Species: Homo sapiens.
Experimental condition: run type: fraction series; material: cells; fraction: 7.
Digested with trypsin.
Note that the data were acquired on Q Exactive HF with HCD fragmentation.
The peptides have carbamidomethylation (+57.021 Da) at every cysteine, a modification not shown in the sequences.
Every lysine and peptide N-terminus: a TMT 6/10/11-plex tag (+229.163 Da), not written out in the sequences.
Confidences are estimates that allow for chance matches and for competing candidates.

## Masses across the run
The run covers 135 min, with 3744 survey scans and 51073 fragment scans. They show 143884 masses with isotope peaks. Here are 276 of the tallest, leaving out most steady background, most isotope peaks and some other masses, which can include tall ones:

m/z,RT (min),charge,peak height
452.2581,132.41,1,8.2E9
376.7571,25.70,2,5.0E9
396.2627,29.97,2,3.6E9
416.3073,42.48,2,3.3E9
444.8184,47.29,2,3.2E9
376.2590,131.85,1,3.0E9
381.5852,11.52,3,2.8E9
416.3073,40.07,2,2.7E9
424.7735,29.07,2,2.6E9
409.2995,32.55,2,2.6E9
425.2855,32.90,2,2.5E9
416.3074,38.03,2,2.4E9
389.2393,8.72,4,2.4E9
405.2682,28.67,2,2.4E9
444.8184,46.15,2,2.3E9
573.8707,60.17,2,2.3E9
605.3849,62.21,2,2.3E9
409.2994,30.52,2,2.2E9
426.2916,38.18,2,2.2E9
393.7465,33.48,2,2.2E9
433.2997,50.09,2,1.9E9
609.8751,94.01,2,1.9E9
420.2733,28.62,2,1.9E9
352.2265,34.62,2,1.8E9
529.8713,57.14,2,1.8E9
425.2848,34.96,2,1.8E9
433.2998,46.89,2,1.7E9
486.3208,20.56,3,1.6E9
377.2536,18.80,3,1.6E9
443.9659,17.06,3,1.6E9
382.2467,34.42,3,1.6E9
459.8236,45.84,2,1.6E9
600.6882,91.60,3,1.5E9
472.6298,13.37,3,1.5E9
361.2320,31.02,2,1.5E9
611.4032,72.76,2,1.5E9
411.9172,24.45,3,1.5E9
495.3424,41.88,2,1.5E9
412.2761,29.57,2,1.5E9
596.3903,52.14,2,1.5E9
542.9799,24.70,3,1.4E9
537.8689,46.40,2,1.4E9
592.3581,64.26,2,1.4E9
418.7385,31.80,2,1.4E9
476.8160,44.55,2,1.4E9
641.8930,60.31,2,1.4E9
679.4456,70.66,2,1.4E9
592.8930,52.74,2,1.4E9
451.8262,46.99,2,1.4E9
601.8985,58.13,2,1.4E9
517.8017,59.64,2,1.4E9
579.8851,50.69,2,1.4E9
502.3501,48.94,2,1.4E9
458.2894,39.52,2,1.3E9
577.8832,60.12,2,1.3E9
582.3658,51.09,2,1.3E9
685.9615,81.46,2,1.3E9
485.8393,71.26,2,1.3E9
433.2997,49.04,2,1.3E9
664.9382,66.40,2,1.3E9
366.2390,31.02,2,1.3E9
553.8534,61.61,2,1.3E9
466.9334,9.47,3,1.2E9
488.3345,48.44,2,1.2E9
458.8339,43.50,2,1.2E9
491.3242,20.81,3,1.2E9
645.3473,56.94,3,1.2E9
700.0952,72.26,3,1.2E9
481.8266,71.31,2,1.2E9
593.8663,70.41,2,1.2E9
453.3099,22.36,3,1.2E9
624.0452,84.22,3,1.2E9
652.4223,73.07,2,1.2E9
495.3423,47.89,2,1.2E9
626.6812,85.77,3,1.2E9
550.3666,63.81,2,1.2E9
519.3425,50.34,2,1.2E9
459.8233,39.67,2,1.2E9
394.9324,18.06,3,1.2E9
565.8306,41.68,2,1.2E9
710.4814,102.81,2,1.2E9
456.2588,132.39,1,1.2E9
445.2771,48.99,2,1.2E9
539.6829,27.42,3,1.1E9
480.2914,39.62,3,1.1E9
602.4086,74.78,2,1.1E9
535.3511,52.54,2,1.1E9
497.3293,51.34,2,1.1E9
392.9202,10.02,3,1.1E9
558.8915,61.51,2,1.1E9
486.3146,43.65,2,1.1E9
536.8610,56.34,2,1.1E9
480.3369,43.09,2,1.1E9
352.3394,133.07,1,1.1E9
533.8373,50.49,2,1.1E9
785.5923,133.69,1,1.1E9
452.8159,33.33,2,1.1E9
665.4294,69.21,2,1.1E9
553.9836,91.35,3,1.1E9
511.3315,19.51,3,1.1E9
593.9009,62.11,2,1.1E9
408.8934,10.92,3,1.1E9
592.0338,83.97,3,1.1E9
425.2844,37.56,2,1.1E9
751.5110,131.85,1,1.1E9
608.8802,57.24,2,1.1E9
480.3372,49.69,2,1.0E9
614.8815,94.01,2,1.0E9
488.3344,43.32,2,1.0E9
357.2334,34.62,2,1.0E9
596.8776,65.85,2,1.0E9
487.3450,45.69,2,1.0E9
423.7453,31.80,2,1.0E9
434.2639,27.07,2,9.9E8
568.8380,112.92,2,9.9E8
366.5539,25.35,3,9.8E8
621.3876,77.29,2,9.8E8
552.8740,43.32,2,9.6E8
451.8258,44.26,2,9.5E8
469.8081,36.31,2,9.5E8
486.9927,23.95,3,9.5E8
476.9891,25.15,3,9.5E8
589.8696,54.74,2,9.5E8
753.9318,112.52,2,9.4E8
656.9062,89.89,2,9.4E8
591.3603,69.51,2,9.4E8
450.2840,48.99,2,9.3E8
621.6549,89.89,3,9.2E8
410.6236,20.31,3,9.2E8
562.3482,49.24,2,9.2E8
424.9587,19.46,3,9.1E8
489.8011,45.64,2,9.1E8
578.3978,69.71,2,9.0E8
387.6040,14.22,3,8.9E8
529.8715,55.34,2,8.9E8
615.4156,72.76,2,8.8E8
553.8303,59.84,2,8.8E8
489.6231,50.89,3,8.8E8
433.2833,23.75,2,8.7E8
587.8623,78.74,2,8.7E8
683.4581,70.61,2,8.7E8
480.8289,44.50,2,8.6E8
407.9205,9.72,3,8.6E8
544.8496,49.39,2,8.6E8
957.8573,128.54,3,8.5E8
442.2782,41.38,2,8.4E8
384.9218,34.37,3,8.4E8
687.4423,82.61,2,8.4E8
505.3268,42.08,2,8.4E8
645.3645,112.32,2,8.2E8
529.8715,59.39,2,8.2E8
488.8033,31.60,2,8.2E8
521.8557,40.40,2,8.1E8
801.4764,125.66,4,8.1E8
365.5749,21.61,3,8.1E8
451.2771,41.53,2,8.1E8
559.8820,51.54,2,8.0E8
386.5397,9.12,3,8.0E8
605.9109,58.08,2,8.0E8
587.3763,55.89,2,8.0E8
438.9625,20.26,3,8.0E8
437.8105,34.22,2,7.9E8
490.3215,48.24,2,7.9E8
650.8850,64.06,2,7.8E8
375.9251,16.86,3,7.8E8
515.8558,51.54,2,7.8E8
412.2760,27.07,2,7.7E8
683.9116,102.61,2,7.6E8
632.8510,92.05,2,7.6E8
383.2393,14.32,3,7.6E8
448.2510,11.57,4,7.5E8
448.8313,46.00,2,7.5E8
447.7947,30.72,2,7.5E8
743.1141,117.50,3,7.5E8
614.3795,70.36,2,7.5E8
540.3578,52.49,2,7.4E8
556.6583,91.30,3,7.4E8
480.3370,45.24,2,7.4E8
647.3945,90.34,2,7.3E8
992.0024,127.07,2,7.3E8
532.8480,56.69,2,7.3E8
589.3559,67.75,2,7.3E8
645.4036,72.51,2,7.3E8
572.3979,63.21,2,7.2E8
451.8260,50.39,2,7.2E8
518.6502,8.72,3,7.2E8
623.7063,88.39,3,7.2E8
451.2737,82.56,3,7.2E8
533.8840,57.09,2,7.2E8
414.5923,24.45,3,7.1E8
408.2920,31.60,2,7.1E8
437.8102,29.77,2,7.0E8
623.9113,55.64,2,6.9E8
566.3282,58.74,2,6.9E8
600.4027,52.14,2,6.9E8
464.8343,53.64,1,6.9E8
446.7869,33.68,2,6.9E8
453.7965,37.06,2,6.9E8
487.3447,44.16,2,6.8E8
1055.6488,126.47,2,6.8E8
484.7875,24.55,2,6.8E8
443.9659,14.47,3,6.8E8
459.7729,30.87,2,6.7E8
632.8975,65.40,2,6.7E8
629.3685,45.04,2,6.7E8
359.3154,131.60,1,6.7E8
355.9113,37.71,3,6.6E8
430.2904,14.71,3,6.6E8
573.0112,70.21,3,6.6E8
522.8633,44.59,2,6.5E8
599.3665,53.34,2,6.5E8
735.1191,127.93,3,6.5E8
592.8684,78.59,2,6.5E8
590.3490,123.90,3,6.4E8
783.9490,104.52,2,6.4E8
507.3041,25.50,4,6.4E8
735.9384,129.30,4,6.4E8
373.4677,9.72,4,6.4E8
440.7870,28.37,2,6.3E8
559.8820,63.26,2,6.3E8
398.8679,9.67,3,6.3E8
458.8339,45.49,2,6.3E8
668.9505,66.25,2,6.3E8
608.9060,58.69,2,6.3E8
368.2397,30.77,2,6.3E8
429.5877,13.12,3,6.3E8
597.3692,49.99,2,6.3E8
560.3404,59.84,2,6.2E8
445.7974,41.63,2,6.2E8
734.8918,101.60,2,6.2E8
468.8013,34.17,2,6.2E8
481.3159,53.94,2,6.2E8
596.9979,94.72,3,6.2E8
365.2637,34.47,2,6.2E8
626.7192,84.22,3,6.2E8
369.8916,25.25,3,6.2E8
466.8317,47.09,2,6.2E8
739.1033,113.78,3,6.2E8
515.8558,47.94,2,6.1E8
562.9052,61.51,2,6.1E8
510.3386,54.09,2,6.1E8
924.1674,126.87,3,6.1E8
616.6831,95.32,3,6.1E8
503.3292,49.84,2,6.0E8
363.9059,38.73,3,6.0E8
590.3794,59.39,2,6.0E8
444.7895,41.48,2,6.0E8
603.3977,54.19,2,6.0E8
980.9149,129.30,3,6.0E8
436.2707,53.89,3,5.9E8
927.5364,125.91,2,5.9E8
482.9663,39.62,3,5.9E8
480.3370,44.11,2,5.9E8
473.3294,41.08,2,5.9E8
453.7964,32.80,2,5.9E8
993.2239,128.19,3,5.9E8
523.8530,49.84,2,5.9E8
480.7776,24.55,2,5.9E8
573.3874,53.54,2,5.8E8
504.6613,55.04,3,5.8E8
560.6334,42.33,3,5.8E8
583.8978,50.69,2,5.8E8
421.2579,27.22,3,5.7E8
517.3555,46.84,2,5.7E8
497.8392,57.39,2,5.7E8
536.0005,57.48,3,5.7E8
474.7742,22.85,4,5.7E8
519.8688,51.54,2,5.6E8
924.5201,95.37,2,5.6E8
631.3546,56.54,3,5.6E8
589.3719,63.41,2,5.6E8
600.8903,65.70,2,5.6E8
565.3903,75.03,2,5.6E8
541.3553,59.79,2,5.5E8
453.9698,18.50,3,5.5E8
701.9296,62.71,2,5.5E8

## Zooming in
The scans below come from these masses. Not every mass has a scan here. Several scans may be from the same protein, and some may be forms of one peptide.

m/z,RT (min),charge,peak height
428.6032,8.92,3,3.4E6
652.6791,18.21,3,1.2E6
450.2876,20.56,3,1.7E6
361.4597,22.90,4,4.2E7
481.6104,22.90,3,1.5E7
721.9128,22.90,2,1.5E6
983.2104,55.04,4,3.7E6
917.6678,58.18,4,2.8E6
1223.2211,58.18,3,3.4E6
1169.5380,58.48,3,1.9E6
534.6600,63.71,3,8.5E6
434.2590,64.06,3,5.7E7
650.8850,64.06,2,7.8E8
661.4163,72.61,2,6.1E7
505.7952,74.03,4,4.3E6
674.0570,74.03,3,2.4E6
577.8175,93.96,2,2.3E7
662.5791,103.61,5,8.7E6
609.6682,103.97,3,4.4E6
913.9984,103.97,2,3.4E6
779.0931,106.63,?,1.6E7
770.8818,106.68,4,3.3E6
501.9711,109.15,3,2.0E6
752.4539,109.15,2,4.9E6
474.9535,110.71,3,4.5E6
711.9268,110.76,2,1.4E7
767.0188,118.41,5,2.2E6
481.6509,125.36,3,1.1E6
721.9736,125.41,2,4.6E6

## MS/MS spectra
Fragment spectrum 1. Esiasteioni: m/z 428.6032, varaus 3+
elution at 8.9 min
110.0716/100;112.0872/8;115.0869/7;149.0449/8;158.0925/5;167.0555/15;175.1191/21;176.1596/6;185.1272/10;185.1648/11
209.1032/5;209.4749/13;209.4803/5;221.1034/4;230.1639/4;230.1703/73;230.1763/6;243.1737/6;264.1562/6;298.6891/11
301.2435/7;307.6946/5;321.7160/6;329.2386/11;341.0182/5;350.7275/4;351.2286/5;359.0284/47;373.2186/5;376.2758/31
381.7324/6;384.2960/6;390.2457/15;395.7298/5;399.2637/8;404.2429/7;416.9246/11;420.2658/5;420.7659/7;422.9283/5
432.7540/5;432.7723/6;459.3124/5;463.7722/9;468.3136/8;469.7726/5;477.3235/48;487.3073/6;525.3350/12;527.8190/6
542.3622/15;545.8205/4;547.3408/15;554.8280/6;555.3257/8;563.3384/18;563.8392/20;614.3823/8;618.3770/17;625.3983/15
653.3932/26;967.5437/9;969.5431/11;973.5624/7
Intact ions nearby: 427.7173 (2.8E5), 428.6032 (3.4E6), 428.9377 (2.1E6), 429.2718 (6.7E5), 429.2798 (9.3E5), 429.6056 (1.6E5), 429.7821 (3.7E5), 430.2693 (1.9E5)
Ranked matches: {"VRGQHTK": "99%"}
Source protein: Small ribosomal subunit protein uS13 (RPS18, P62269)
Fragment annotation:
376.28: y1
477.32: y2
614.38: y3
307.69: y3++
329.24: b1
243.17: b2++
542.36: b3
404.24: b5++
459.31: y2-H2O
298.69: y3-H2O++
469.77: y6-NH3++
468.31: b2-NH3
525.34: b3-NH3
653.39: b4-NH3
395.73: b5-NH3++
301.24: a1
422.93: p-NH3+++
110.07: imm H
112.09: imm R-NH3
230.17: cleaved tag

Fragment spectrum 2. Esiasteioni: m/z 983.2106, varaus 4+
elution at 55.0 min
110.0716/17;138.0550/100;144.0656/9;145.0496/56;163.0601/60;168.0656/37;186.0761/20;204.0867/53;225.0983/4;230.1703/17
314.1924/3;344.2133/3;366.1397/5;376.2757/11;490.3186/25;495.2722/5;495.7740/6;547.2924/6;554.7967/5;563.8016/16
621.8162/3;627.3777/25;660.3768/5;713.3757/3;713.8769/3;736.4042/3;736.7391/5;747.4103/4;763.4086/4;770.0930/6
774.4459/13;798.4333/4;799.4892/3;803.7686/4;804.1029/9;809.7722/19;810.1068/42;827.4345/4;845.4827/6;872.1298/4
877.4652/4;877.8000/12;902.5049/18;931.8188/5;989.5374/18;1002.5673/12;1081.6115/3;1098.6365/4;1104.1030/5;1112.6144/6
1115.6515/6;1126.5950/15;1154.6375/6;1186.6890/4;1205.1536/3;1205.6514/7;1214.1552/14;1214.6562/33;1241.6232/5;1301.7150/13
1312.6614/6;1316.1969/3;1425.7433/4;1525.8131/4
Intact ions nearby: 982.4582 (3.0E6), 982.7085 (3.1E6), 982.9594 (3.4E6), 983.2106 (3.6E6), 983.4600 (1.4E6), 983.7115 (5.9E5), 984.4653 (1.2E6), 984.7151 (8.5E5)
Ranked matches: no confident match

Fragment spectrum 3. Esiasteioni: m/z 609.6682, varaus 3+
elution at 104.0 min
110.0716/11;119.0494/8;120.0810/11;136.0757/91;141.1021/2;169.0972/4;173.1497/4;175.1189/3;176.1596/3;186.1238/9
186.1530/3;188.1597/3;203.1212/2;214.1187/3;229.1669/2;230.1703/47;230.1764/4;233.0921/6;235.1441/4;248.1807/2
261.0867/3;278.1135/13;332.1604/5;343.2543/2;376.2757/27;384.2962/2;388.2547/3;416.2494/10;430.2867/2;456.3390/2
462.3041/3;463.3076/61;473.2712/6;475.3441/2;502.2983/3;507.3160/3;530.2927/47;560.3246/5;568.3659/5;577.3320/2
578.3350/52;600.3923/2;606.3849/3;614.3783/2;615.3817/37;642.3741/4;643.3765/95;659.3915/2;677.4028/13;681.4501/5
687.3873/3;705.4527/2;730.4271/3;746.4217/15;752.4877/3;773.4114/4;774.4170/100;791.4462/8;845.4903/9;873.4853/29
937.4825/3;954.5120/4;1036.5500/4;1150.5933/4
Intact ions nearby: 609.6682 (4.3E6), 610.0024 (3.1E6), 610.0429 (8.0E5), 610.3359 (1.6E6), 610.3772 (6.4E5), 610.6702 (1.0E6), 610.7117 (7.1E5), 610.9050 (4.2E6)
Ranked matches: {"WGGIMVYNVDSK": "99%"}
Source protein: GPI-anchor transamidase component PIGS (PIGS, Q96S52)
Fragment annotation:
376.28: y1
463.31: y2
578.34: y3
677.40: y4
791.45: y5
954.51: y6
416.25: b1
473.27: b2
530.29: b3
643.38: b4
774.42: b5
873.49: b6
1036.55: b7
1150.59: b8
560.32: y3-H2O
659.39: y4-H2O
937.48: y6-NH3
388.25: a1
502.30: a3
615.38: a4
746.42: a5
845.49: a6
186.12: int NV-CO
214.12: int NV
278.11: int YN
136.08: imm Y
230.17: cleaved tag

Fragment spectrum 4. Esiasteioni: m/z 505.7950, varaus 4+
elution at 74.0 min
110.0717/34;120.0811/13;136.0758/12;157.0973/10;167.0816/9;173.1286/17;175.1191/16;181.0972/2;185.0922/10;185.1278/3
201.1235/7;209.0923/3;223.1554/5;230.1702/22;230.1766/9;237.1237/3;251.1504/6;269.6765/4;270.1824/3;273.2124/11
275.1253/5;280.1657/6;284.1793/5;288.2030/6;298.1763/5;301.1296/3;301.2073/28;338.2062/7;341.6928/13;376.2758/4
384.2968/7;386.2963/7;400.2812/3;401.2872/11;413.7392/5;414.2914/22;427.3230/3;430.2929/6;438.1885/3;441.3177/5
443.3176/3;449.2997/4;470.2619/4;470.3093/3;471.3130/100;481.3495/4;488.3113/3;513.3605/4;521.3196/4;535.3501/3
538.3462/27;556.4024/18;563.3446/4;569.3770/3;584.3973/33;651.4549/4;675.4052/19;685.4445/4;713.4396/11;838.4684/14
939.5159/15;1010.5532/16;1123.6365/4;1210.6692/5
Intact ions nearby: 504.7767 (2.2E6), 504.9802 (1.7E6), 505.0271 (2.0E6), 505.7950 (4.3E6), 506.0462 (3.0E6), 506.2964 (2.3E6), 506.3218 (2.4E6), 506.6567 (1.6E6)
Ranked matches: {"AIGIEPSLATYHHIIR": "99%"}
Source protein: Small ribosomal subunit protein mS39 (PTCD3, Q96EY7)
Fragment annotation:
175.12: y1
288.20: y2
401.29: y3
538.35: y4
269.68: y4++
675.41: y5
338.21: y5++
838.47: y6
939.52: y7
470.26: y7++
1010.55: y8
1123.64: y9
1210.67: y10
301.21: b1
414.29: b2
471.31: b3
584.40: b4
713.44: b5
521.32: y4-NH3
273.21: a1
386.30: a2
443.32: a3
556.40: a4
685.44: a5
157.10: int PS-CO
167.08: int PS-H2O
173.13: int SL-CO
185.09: int PS
185.13: int LA
201.12: int SL
223.16: int HI-CO
251.15: int HI
275.13: int HH
280.17: int PSL-H2O
298.18: int PSL
301.13: int YH
438.19: int YHH
110.07: imm H
136.08: imm Y
230.17: cleaved tag

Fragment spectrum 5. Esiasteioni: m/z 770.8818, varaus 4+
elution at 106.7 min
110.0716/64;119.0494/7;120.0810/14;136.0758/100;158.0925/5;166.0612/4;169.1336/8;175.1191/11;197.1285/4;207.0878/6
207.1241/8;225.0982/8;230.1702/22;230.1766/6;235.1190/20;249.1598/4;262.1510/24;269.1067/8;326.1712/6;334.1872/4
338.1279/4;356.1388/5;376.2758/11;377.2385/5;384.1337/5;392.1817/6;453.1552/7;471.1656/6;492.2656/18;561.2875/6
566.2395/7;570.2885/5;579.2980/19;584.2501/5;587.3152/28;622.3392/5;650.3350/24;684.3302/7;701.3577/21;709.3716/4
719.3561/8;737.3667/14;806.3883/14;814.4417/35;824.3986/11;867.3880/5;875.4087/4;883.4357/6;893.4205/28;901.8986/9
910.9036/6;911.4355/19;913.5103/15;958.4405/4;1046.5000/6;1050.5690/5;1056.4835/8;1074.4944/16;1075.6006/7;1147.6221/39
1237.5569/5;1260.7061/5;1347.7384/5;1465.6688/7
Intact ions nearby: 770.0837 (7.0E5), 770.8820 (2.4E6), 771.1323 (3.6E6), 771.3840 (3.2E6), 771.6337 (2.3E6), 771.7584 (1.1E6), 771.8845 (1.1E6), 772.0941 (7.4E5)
Ranked matches: {"FDSASSSYYLDMHSLPHVINPVESR": "99%"}
Source protein: GPI-anchor transamidase component PIGS (PIGS, Q96S52)
Fragment annotation:
175.12: y1
262.15: y2
587.32: y5
701.36: y6
814.44: y7
913.51: y8
1050.57: y9
1147.62: y10
1260.71: y11
1347.74: y12
377.24: b1
492.27: b2
579.30: b3
650.34: b4
737.37: b5
824.40: b6
911.44: b7
1074.49: b8
1237.56: b9
1465.67: b11
867.39: b13++
910.90: b14++
158.09: y1-NH3
570.29: y5-NH3
684.33: y6-NH3
622.34: y11-NH3++
561.29: b3-H2O
719.36: b5-H2O
806.39: b6-H2O
893.42: b7-H2O
1056.48: b8-H2O
901.90: b14-H2O++
958.44: b15-H2O++
709.37: a5
883.44: a7
1046.50: a8
169.13: int PV-CO
197.13: int PV
207.09: int HS-H2O
207.12: int PH-CO
225.10: int HS
235.12: int PH
269.11: int MH
326.17: int PVE
334.19: int PHV
338.13: int MHS-H2O
356.14: int MHS
384.13: int DMH
392.18: int YLD
471.17: int DMHS
110.07: imm H
120.08: imm F
136.08: imm Y
230.17: cleaved tag

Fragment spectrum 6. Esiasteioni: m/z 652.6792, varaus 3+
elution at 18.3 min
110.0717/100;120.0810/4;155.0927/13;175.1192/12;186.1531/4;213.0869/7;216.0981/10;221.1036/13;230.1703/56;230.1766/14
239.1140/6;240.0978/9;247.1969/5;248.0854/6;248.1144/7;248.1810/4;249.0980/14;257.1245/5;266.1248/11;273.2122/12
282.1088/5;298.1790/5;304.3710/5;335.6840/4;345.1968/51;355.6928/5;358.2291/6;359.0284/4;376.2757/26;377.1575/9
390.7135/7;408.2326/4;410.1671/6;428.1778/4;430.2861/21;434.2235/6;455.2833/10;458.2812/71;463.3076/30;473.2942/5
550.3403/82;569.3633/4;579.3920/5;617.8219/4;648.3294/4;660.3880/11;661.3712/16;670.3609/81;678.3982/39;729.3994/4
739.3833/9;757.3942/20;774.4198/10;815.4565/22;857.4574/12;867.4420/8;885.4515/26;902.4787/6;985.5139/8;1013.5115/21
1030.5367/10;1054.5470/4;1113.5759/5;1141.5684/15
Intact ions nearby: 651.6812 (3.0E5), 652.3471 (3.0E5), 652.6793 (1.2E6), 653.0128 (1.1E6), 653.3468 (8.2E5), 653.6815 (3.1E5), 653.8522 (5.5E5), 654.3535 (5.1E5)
Ranked matches: {"DLPDSQQQHQSSK": "99%"}
Source protein: Bromodomain-containing protein 2 (BRD2, P25440)
Fragment annotation:
376.28: y1
463.31: y2
550.34: y3
678.40: y4
815.46: y5
408.23: y5++
345.20: b1
458.28: b2
670.36: b4
757.39: b5
885.45: b6
1013.51: b7
1141.57: b8
660.39: y4-H2O
661.37: y4-NH3
1054.55: y7-NH3
739.38: b5-H2O
867.44: b6-H2O
430.29: a2
729.40: a5
857.46: a6
985.51: a7
1113.58: a8
213.09: int PD
216.10: int SQ
257.12: int QQ
266.12: int QH
428.18: int PDSQ
110.07: imm H
230.17: cleaved tag

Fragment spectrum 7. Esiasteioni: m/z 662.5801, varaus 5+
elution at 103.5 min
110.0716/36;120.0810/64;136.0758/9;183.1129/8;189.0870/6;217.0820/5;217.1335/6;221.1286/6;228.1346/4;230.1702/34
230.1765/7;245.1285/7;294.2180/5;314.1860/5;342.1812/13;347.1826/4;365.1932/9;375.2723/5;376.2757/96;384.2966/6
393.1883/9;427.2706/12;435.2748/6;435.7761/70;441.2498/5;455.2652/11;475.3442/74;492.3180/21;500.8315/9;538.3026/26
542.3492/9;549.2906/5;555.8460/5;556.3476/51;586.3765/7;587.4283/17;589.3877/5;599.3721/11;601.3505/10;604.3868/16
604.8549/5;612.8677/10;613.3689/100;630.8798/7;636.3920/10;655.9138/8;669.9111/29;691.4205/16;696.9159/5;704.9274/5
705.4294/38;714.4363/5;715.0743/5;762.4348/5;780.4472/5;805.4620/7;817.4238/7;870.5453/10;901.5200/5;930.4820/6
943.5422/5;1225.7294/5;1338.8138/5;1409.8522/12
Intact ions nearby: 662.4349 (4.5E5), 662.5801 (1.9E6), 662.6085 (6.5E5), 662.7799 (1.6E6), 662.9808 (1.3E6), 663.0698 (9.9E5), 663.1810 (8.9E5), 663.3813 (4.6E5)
Ranked matches: {"KPADLQNLAPGTHPPFITFNSEVK": "99%"}
Source protein: Chloride intracellular channel protein 4 (CLIC4, Q9Y696)
Fragment annotation:
376.28: y1
475.34: y2
604.39: y3
691.42: y4
805.46: y5
587.43: b1
294.22: b1++
870.55: b4
435.78: b4++
492.32: b5++
556.35: b6++
1225.73: b7
613.37: b7++
1338.81: b8
669.91: b8++
1409.85: b9
705.43: b9++
901.52: b13++
601.35: b13+++
715.07: b16+++
586.38: y3-H2O
604.85: b7-NH3++
696.92: b9-NH3++
189.09: int SE-CO
217.08: int SE
217.13: int PF-CO
228.13: int NL
245.13: int PF
342.18: int PPF
393.19: int PGTH
455.27: int PPFI
110.07: imm H
120.08: imm F
230.17: cleaved tag

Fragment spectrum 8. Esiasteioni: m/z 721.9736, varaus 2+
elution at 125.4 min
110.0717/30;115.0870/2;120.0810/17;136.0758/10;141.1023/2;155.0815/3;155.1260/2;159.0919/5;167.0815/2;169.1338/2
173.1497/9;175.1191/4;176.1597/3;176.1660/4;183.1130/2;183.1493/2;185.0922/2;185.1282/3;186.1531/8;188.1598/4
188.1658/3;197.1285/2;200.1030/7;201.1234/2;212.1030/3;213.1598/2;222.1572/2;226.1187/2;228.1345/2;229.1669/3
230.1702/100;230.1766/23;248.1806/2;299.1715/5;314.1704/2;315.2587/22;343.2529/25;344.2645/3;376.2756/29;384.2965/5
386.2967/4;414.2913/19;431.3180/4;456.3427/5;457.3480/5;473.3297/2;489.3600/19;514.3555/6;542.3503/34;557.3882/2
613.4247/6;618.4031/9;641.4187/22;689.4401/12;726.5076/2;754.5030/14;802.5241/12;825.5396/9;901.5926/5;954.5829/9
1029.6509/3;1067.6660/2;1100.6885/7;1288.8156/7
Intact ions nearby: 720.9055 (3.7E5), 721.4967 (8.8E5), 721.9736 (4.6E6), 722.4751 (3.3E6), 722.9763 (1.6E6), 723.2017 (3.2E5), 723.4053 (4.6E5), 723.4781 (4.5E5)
Ranked matches: {"LAARLEALK": "55%", "LAARLAELK": "30%", "another sequence or form": "15%"}
Two adjacent residues could be the other way round.
Source protein: Apolipoprotein A-I (APOA1, P02647), if the peptide is right
Fragment annotation for the first candidate:
376.28: y1
489.36: y2
689.44: y4
802.52: y5
1029.65: y7
1100.69: y8
343.25: b1
414.29: b2
641.42: b4
754.50: b5
954.58: b7
1067.67: b8
542.35: y8-NH3++
315.26: a1
386.30: a2
185.13: int AL
314.17: int LEA
230.17: cleaved tag

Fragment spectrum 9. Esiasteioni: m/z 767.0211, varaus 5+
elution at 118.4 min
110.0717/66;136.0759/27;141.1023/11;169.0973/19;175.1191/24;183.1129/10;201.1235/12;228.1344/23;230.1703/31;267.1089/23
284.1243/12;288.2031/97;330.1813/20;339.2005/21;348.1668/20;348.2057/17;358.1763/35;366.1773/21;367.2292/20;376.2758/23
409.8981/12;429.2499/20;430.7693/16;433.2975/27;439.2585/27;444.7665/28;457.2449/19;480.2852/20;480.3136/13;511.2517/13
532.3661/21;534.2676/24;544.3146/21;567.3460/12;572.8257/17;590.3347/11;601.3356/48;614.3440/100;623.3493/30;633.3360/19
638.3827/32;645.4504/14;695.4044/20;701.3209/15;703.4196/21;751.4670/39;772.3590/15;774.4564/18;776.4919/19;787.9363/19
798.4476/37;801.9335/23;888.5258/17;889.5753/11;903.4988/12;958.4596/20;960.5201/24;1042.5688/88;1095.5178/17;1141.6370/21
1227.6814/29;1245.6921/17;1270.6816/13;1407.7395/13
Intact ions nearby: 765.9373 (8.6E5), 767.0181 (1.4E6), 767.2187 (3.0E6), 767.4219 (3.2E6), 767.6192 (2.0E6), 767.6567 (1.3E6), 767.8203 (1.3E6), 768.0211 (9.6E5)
Ranked matches: {"LTGHLHAQGTPPYVINLDPAVHEVPFPANIDIR": "90%"}
Source protein: GPN-loop GTPase 1 (GPN1, Q9HCN4)
Fragment annotation:
175.12: y1
288.20: y2
798.45: y7
1042.57: y9
1141.64: y10
1270.68: y11
1407.74: y12
638.38: b4
751.47: b5
888.53: b6
444.77: b6++
480.29: b7++
544.31: b8++
572.83: b9++
1245.69: b10
623.35: b10++
801.93: b13++
367.23: b5-H2O++
1227.68: b10-H2O
614.34: b10-H2O++
141.10: int PA-CO
169.10: int PA
228.13: int IN
267.11: int HE
284.12: int DPA
348.17: int VHE-H2O
358.18: int PPY
366.18: int VHE
457.24: int PPYV
511.25: int PANID
534.27: int PAVHE
633.34: int PAVHEV
110.07: imm H
136.08: imm Y
230.17: cleaved tag

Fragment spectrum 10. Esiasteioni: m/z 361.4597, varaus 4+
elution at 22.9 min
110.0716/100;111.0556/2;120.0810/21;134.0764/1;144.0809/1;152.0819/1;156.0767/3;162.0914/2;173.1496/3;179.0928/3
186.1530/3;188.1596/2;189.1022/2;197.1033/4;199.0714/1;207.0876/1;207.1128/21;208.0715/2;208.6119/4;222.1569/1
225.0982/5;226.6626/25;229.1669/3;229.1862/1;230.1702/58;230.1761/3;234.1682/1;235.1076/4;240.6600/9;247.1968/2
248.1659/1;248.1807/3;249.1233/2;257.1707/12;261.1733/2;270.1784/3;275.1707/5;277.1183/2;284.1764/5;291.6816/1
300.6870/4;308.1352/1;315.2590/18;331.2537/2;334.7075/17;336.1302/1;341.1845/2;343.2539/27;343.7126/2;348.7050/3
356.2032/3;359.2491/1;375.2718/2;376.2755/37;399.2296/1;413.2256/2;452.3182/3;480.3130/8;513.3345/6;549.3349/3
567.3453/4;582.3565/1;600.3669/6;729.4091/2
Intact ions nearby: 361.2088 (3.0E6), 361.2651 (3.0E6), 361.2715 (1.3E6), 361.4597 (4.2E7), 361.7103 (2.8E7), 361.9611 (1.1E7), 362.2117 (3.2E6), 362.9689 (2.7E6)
Ranked matches: {"LHSFESHK": "99%"}
Source protein: Histone-binding protein RBBP4 (RBBP4, Q09028)
Fragment annotation:
376.28: y1
513.33: y2
257.17: y2++
600.37: y3
300.69: y3++
729.41: y4
343.25: b1
480.31: b2
240.66: b2++
567.35: b3
284.18: b3++
359.25: y1-NH3
582.36: y3-H2O
291.68: y3-H2O++
356.20: y4-H2O++
549.33: b3-H2O
275.17: b3-H2O++
348.71: b4-H2O++
413.23: b5-H2O++
315.26: a1
452.32: a2
197.10: int HS-CO
207.09: int HS-H2O
207.11: int SF-CO
225.10: int HS
235.11: int SF
249.12: int FE-CO
277.12: int FE
110.07: imm H
120.08: imm F
230.17: cleaved tag

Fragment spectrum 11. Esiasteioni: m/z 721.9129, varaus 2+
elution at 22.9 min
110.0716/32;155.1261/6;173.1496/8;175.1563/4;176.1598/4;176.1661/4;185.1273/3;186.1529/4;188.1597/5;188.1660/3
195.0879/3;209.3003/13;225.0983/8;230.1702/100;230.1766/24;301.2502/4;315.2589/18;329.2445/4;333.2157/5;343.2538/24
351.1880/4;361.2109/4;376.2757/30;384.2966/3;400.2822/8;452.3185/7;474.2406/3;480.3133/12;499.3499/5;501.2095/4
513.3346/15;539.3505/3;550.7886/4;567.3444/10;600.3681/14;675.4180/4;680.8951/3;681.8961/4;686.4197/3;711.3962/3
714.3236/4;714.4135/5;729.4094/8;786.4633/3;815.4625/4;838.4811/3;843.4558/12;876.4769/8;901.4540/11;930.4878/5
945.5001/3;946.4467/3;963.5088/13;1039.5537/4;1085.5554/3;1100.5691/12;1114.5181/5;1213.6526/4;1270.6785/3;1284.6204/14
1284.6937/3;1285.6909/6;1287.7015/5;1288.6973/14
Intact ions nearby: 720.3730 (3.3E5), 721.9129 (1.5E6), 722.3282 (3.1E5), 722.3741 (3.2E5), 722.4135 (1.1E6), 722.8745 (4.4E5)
Same neutral mass as scan 10, in a different charge state and at about the same time. Recurring here: scan 10's b1, b2, b3, y1, y2, y3 and y4.
Ranked matches: {"LHSFESHK": "99%"}
Source protein: Histone-binding protein RBBP4 (RBBP4, Q09028)
Fragment annotation:
376.28: y1
513.33: y2
600.37: y3
729.41: y4
876.48: y5
963.51: y6
1100.57: y7
550.79: y7++
343.25: b1
480.31: b2
567.34: b3
714.41: b4
843.46: b5
930.49: b6
711.40: y4-H2O
945.50: y6-H2O
315.26: a1
452.32: a2
539.35: a3
686.42: a4
815.46: a5
225.10: int HS
501.21: int HSFE
110.07: imm H
230.17: cleaved tag

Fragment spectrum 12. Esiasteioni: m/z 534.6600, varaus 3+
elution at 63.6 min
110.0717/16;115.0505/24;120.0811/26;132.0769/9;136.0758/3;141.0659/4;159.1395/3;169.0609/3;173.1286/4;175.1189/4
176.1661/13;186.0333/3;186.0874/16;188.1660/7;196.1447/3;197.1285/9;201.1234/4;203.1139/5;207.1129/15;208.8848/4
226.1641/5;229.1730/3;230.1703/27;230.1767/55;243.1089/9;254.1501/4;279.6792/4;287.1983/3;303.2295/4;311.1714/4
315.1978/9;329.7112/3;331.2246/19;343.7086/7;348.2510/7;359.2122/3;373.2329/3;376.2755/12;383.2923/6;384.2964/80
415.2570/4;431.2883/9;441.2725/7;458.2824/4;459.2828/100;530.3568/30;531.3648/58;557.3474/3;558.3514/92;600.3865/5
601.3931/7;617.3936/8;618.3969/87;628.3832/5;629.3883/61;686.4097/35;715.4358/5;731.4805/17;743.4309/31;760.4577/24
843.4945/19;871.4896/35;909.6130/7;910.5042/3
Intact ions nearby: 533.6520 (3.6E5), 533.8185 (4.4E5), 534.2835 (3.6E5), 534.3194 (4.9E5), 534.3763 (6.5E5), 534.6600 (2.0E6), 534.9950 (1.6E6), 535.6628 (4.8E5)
Ranked matches: unknown

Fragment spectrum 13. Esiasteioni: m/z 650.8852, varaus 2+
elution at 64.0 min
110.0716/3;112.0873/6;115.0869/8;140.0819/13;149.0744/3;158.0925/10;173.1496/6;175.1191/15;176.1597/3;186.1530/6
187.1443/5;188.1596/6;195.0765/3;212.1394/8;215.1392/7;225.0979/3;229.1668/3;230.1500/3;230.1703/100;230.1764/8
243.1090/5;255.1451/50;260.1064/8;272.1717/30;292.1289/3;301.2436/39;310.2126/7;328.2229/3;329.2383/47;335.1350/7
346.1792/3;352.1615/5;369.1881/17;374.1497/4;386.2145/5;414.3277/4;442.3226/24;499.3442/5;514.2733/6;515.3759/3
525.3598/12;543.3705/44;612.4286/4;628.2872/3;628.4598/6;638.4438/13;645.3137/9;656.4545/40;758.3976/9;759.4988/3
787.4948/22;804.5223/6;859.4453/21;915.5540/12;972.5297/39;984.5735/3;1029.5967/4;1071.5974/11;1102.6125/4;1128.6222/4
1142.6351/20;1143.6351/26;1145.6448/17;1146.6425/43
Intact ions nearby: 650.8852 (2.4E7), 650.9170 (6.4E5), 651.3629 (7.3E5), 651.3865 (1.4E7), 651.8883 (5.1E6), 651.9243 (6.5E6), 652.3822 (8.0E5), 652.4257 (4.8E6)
Ranked matches: {"VITIMQNPR": "99%"}
Source protein: Small ribosomal subunit protein uS13 (RPS18, P62269)
Fragment annotation:
175.12: y1
272.17: y2
386.21: y3
514.27: y4
645.31: y5
758.40: y6
859.45: y7
972.53: y8
329.24: b1
442.32: b2
543.37: b3
656.45: b4
787.49: b5
915.55: b6
1029.60: b7
158.09: y1-NH3
255.15: y2-NH3
369.19: y3-NH3
628.29: y5-NH3
525.36: b3-H2O
638.44: b4-H2O
301.24: a1
414.33: a2
515.38: a3
628.46: a4
759.50: a5
187.14: int IT-CO
215.14: int IT
243.11: int QN
260.11: int MQ
310.21: int ITI-H2O
328.22: int ITI
346.18: int TIM
374.15: int MQN
112.09: imm R-NH3
230.17: cleaved tag

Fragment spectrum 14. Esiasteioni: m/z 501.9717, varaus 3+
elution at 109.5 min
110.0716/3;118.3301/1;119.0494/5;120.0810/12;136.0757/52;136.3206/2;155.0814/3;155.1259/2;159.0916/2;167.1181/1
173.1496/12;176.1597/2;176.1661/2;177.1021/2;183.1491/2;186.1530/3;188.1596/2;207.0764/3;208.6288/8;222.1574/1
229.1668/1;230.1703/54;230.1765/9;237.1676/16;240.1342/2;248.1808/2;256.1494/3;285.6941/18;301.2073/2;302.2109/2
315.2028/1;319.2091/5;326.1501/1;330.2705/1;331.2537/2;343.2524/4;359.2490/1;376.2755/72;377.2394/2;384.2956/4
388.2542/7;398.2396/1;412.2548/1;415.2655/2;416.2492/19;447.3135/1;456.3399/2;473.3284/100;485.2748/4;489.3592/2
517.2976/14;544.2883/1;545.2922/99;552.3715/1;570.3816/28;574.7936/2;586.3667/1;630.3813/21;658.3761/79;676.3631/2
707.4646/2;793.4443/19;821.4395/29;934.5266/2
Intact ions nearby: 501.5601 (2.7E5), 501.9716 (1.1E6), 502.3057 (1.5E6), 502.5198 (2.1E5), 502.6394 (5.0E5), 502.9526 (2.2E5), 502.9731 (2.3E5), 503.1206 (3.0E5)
Ranked matches: {"WELYIPPK": "99%"}
Source protein: 1,4-alpha-glucan-branching enzyme (GBE1, Q04446)
Fragment annotation:
376.28: y1
473.33: y2
237.17: y2++
570.38: y3
285.69: y3++
416.25: b1
545.29: b2
658.38: b3
821.44: b4
934.53: b5
359.25: y1-NH3
552.37: y3-H2O
388.25: a1
517.30: a2
630.38: a3
793.44: a4
136.08: imm Y
159.09: imm W
230.17: cleaved tag

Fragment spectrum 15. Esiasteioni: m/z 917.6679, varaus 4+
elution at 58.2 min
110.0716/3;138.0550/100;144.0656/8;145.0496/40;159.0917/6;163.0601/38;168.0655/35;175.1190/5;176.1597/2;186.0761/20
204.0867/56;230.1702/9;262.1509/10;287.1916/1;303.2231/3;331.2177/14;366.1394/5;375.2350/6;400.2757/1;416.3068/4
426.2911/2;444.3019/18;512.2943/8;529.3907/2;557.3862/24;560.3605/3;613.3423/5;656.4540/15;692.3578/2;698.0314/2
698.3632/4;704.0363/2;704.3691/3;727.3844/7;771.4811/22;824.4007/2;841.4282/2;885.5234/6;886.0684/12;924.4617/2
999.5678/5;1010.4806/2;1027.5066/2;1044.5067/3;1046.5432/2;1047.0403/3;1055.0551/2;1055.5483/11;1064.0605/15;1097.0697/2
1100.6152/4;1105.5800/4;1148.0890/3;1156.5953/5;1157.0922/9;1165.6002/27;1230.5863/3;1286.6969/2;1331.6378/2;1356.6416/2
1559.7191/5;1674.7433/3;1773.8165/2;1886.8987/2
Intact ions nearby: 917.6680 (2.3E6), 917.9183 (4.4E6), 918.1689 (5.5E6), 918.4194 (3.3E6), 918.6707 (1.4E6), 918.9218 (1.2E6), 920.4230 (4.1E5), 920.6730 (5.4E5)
Ranked matches: {"TILVDNNTWNNTHISR with an N-glycan of composition HexNAc2Hex7 (+1540.529 Da); the site is not settled": "90%"}
Source protein: Dolichyl-diphosphooligosaccharide--protein glycosyltransferase subunit STT3A (STT3A, P46977)
Fragment annotation:
175.12: y1
262.15: y2
375.24: y3
512.29: y4
613.34: y5
727.38: y6
841.43: y7
1027.51: y8
1356.64: y11
331.22: b1
444.30: b2
557.39: b3
656.45: b4
771.48: b5
885.52: b6
999.57: b7
1100.62: b8
1286.70: b9
824.40: y7-NH3
1010.48: y8-NH3
426.29: b2-H2O
303.22: a1
416.31: a2
529.39: a3
138.06: oxonium HexNAc fragment
144.07: oxonium HexNAc fragment
168.07: oxonium HexNAc-2H2O
186.08: oxonium HexNAc-H2O
204.09: oxonium HexNAc
366.14: oxonium HexHexNAc
1064.06: Y0++
1165.60: Y1++
110.07: imm H
159.09: imm W
230.17: cleaved tag

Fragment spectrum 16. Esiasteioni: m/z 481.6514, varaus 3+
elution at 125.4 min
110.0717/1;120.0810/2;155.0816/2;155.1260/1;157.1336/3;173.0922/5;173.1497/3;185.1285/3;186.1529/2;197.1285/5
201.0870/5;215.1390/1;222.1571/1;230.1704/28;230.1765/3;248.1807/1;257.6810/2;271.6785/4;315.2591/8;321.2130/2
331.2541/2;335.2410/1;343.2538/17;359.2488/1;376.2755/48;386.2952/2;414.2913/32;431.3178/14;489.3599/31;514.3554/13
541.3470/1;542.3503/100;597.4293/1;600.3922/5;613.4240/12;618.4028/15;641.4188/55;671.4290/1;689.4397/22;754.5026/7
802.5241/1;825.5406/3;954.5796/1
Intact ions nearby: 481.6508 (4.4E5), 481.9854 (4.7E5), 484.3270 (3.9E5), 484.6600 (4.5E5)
Ranked matches: {"LAARLEALK": "55%", "LAARLAELK": "35%"}
Two adjacent residues could be the other way round.
Source protein: Apolipoprotein A-I (APOA1, P02647), if the peptide is right
Fragment annotation for the first candidate:
376.28: y1
489.36: y2
689.44: y4
802.52: y5
343.25: b1
414.29: b2
359.25: y1-NH3
671.43: y4-H2O
315.26: a1
386.30: a2
157.13: int AL-CO
173.09: int EA-CO
185.13: int AL
201.09: int EA
230.17: cleaved tag

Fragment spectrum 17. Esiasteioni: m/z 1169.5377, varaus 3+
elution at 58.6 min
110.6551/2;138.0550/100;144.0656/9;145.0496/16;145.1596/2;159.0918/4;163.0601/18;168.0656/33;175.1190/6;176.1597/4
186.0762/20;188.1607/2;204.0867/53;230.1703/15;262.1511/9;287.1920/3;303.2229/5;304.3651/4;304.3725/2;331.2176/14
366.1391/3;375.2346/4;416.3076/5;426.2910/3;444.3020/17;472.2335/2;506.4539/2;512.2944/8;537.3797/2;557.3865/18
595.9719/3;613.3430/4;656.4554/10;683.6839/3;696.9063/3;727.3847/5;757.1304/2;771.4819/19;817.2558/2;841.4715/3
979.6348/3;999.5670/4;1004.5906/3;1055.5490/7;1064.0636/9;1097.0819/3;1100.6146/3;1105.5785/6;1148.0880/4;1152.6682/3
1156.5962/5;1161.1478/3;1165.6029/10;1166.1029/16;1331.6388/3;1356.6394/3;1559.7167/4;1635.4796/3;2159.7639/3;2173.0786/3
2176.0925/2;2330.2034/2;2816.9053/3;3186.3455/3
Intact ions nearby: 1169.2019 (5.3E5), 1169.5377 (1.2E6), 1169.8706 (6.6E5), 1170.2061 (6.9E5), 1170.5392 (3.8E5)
Ranked matches: no reliable match

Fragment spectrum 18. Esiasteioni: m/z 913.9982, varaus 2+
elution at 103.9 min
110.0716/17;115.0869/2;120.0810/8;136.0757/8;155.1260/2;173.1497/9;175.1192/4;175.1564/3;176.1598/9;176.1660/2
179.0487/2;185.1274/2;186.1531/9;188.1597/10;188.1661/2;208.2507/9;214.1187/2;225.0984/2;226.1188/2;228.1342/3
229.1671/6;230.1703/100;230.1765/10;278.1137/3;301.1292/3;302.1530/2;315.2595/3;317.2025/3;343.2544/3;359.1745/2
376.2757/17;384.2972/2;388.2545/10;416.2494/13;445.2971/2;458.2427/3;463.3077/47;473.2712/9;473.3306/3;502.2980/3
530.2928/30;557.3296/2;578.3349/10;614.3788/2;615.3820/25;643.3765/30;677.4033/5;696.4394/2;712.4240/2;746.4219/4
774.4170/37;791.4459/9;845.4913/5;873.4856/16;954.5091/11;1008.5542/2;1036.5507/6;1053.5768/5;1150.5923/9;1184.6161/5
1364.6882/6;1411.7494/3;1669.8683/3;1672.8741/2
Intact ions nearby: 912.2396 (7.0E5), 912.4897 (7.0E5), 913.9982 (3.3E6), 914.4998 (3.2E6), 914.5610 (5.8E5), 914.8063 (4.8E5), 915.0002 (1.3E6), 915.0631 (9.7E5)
The same neutral mass as scan 3, in a different charge state and at about the same time. Shared peaks include scan 3's b7, b8, y1, y2, y3, y4, y5 and y6.
Ranked matches: {"WGGIMVYNVDSK": "99%"}
Source protein: GPI-anchor transamidase component PIGS (PIGS, Q96S52)
Fragment annotation:
376.28: y1
463.31: y2
578.33: y3
677.40: y4
791.45: y5
954.51: y6
1053.58: y7
1184.62: y8
1411.75: y11
416.25: b1
473.27: b2
530.29: b3
643.38: b4
774.42: b5
873.49: b6
1036.55: b7
1150.59: b8
1364.69: b10
445.30: y2-H2O
388.25: a1
502.30: a3
615.38: a4
746.42: a5
845.49: a6
1008.55: a7
214.12: int NV
228.13: int GGI
278.11: int YN
302.15: int GIM
359.17: int GGIM
136.08: imm Y
230.17: cleaved tag

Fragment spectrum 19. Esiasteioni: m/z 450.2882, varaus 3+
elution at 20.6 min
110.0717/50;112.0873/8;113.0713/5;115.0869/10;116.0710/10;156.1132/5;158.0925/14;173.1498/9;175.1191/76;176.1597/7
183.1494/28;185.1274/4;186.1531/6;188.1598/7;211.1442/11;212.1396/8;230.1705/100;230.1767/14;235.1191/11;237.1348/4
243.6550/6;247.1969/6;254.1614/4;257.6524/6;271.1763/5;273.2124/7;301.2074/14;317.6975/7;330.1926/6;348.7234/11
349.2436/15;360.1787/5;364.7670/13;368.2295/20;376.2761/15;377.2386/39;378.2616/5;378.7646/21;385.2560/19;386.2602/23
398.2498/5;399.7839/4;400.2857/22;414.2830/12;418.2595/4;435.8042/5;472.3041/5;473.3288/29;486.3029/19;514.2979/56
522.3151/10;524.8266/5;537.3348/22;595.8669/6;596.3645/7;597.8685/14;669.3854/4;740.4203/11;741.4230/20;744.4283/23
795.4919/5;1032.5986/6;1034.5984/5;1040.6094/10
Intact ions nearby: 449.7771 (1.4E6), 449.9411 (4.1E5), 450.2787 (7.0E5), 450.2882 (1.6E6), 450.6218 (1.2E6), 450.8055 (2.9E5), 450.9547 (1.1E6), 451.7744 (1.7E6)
Ranked matches: {"APRPPQPK": "90%"}
Source protein: Bromodomain-containing protein 2 (BRD2, P25440)
Fragment annotation:
376.28: y1
473.33: y2
795.49: y5
398.25: y5++
524.83: y7++
301.21: b1
537.33: b3-NH3
317.70: b4-NH3++
273.21: a1
112.09: imm R-NH3
230.17: cleaved tag

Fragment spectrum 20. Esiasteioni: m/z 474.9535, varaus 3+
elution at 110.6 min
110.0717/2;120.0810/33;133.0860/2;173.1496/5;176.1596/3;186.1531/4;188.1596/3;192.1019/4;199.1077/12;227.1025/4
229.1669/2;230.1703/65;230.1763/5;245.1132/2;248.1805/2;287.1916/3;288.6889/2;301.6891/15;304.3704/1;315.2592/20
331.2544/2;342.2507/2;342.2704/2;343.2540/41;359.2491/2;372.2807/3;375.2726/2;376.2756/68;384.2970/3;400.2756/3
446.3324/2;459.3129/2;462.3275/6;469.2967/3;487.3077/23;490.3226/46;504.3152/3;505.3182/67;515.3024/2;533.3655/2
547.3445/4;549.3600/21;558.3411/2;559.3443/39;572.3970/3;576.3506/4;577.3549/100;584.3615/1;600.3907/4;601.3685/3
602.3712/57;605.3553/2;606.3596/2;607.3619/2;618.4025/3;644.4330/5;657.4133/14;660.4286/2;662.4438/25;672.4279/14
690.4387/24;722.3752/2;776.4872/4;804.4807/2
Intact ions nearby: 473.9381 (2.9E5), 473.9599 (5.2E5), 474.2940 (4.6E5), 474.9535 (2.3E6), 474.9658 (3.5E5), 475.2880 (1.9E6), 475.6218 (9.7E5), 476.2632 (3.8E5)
Ranked matches: {"IFSLMPEK": "99%"}
Source protein: Small ribosomal subunit protein mS39 (PTCD3, Q96EY7)
Fragment annotation:
376.28: y1
505.32: y2
602.37: y3
301.69: y3++
343.25: b1
490.32: b2
577.35: b3
690.44: b4
359.25: y1-NH3
487.31: y2-H2O
584.36: y3-H2O
559.34: b3-H2O
672.43: b4-H2O
315.26: a1
462.33: a2
549.36: a3
662.44: a4
199.11: int PE-CO
227.10: int PE
120.08: imm F
230.17: cleaved tag

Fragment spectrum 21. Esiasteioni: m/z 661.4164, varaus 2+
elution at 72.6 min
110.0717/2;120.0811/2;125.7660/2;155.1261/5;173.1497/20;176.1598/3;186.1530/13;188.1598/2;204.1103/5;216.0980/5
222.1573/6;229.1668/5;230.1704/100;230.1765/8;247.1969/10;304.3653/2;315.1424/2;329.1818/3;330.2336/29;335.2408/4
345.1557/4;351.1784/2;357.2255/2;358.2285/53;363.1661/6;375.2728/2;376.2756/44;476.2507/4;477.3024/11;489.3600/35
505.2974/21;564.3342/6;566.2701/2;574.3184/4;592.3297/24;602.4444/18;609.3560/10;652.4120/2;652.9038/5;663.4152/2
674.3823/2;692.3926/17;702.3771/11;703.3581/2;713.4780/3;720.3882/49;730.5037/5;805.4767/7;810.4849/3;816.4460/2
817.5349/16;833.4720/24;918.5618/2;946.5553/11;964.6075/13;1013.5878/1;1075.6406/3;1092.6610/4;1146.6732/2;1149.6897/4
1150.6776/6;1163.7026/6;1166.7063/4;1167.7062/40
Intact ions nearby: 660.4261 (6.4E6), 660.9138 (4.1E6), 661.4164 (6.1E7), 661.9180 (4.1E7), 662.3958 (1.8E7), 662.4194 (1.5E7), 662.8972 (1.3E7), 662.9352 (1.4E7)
Ranked matches: {"QFSQILK": "99%"}
Source protein: 1,4-alpha-glucan-branching enzyme (GBE1, Q04446)
Fragment annotation:
376.28: y1
489.36: y2
602.44: y3
730.50: y4
817.53: y5
964.61: y6
358.23: b1
505.30: b2
592.33: b3
720.39: b4
833.47: b5
946.56: b6
713.48: y4-NH3
574.32: b3-H2O
702.38: b4-H2O
703.36: b4-NH3
816.45: b5-NH3
330.23: a1
477.30: a2
564.33: a3
692.39: a4
805.48: a5
918.56: a6
652.41: p-H2O++
652.90: p-NH3++
216.10: int SQ
329.18: int SQI
345.16: int FSQ-H2O
363.17: int FSQ
476.25: int FSQI
120.08: imm F
230.17: cleaved tag

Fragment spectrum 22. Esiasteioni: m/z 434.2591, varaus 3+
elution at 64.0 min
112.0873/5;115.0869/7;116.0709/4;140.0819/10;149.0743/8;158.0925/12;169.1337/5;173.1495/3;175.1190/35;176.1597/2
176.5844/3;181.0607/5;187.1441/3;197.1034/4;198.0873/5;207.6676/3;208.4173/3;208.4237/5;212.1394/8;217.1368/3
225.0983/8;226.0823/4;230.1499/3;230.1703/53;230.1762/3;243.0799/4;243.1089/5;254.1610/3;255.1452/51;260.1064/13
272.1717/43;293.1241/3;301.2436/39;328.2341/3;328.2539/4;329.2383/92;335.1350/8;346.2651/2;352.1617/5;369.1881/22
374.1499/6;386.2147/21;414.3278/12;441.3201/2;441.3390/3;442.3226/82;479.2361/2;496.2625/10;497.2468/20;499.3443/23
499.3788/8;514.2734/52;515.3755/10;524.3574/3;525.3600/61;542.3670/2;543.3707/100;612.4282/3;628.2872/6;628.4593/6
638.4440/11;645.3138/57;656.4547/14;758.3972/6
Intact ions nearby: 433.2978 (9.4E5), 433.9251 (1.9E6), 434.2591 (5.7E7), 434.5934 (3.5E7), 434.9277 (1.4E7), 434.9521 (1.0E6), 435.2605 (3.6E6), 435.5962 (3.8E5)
Same neutral mass as scan 13, in a different charge state and at about the same time. Recurring here: scan 13's b3, b4, y1, y2, y3, y4, y5 and y6.
Ranked matches: {"VITIMQNPR": "99%"}
Source protein: Small ribosomal subunit protein uS13 (RPS18, P62269)
Fragment annotation:
175.12: y1
272.17: y2
386.21: y3
514.27: y4
645.31: y5
758.40: y6
329.24: b1
442.32: b2
543.37: b3
656.45: b4
158.09: y1-NH3
254.16: y2-H2O
255.15: y2-NH3
369.19: y3-NH3
496.26: y4-H2O
497.25: y4-NH3
628.29: y5-NH3
525.36: b3-H2O
638.44: b4-H2O
301.24: a1
414.33: a2
515.38: a3
628.46: a4
243.11: int QN
260.11: int MQ
374.15: int MQN
112.09: imm R-NH3
230.17: cleaved tag

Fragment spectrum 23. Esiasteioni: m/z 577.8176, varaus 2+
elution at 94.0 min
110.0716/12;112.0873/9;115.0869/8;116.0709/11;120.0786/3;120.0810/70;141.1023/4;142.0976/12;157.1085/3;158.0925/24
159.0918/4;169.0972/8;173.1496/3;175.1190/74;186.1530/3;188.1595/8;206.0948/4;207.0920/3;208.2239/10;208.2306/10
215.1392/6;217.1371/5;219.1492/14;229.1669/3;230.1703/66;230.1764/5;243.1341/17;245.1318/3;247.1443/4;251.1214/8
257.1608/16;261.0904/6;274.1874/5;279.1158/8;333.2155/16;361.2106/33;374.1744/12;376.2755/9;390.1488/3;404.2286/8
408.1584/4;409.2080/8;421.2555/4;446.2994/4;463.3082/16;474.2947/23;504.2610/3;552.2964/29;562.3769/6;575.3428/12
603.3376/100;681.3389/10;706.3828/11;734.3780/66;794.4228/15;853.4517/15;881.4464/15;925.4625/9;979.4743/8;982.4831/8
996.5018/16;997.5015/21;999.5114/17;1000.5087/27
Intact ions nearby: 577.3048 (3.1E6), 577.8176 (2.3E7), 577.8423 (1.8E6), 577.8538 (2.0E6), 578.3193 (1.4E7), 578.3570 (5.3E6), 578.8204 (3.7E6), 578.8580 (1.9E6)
Ranked matches: {"MIEMFVR": "99%"}
Source protein: BRISC and BRCA1-A complex member 1 (BABAM1, Q9NWV8)
Fragment annotation:
175.12: y1
274.19: y2
421.26: y3
552.30: y4
681.34: y5
794.42: y6
361.21: b1
474.29: b2
603.34: b3
734.38: b4
881.45: b5
157.11: y1-H2O
158.09: y1-NH3
257.16: y2-NH3
404.23: y3-NH3
333.22: a1
446.30: a2
575.34: a3
706.38: a4
853.45: a5
215.14: int IE-CO
219.15: int FV-CO
243.13: int IE
247.14: int FV
251.12: int MF-CO
261.09: int EM
279.12: int MF
374.17: int IEM
390.15: int EMF-H2O
408.16: int EMF
112.09: imm R-NH3
120.08: imm F
230.17: cleaved tag

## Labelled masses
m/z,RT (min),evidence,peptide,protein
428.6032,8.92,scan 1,VRGQHTK,RPS18
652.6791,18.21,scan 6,DLPDSQQQHQSSK,BRD2
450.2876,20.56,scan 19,APRPPQPK,BRD2
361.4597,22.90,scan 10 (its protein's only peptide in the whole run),LHSFESHK,RBBP4 (rests on one peptide)
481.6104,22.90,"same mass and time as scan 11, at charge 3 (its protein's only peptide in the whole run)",LHSFESHK,RBBP4 (rests on one peptide)
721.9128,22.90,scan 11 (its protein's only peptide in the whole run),LHSFESHK,RBBP4 (rests on one peptide)
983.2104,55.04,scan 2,unknown,-
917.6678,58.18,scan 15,"TILVDNNTWNNTHISR plus an N-glycan of composition HexNAc2Hex7 (+1540.529 Da), site not determined",STT3A
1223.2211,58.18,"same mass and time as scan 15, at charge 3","TILVDNNTWNNTHISR and an N-glycan of composition HexNAc2Hex7 (+1540.529 Da), position not fixed by the fragments",STT3A
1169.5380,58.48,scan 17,unknown,-
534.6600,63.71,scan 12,unknown,-
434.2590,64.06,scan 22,VITIMQNPR,RPS18
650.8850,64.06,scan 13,VITIMQNPR,RPS18
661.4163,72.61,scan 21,QFSQILK,GBE1
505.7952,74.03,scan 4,AIGIEPSLATYHHIIR,PTCD3
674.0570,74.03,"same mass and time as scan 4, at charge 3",AIGIEPSLATYHHIIR,PTCD3
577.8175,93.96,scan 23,MIEMFVR,BABAM1
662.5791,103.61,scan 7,KPADLQNLAPGTHPPFITFNSEVK,CLIC4
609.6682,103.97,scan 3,WGGIMVYNVDSK,PIGS
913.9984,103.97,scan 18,WGGIMVYNVDSK,PIGS
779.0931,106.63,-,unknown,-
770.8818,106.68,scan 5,FDSASSSYYLDMHSLPHVINPVESR,PIGS
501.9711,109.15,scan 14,WELYIPPK,GBE1
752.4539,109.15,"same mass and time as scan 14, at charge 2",WELYIPPK,GBE1
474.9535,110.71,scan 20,IFSLMPEK,PTCD3
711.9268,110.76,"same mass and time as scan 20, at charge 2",IFSLMPEK,PTCD3
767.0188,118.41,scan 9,LTGHLHAQGTPPYVINLDPAVHEVPFPANIDIR,GPN1
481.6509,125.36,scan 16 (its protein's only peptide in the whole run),LAARLEALK (uncertain),"APOA1, if the peptide is right (rests on one peptide)"
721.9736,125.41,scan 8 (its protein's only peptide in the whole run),LAARLEALK (uncertain),"APOA1, if the peptide is right (rests on one peptide)"

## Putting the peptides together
- Scans 1, 13 and 22: 2 peptides of Small ribosomal subunit protein uS13 (RPS18, P62269). These scans cover residues 67-75 and 131-137 of its 152 residues.
- Scans 3, 5 and 18: 2 peptides of GPI-anchor transamidase component PIGS (PIGS, Q96S52). These scans cover residues 286-310 and 356-367 of its 555 residues.
- Scans 4 and 20: 2 peptides of Small ribosomal subunit protein mS39 (PTCD3, Q96EY7). These scans cover residues 247-254 and 362-377 of its 689 residues.
- Scans 6 and 19: 2 peptides of Bromodomain-containing protein 2 (BRD2, P25440). These scans cover residues 330-342 and 578-585 of its 801 residues.
- Scans 14 and 21: 2 peptides of 1,4-alpha-glucan-branching enzyme (GBE1, Q04446). These scans cover residues 51-57 and 122-129 of its 702 residues.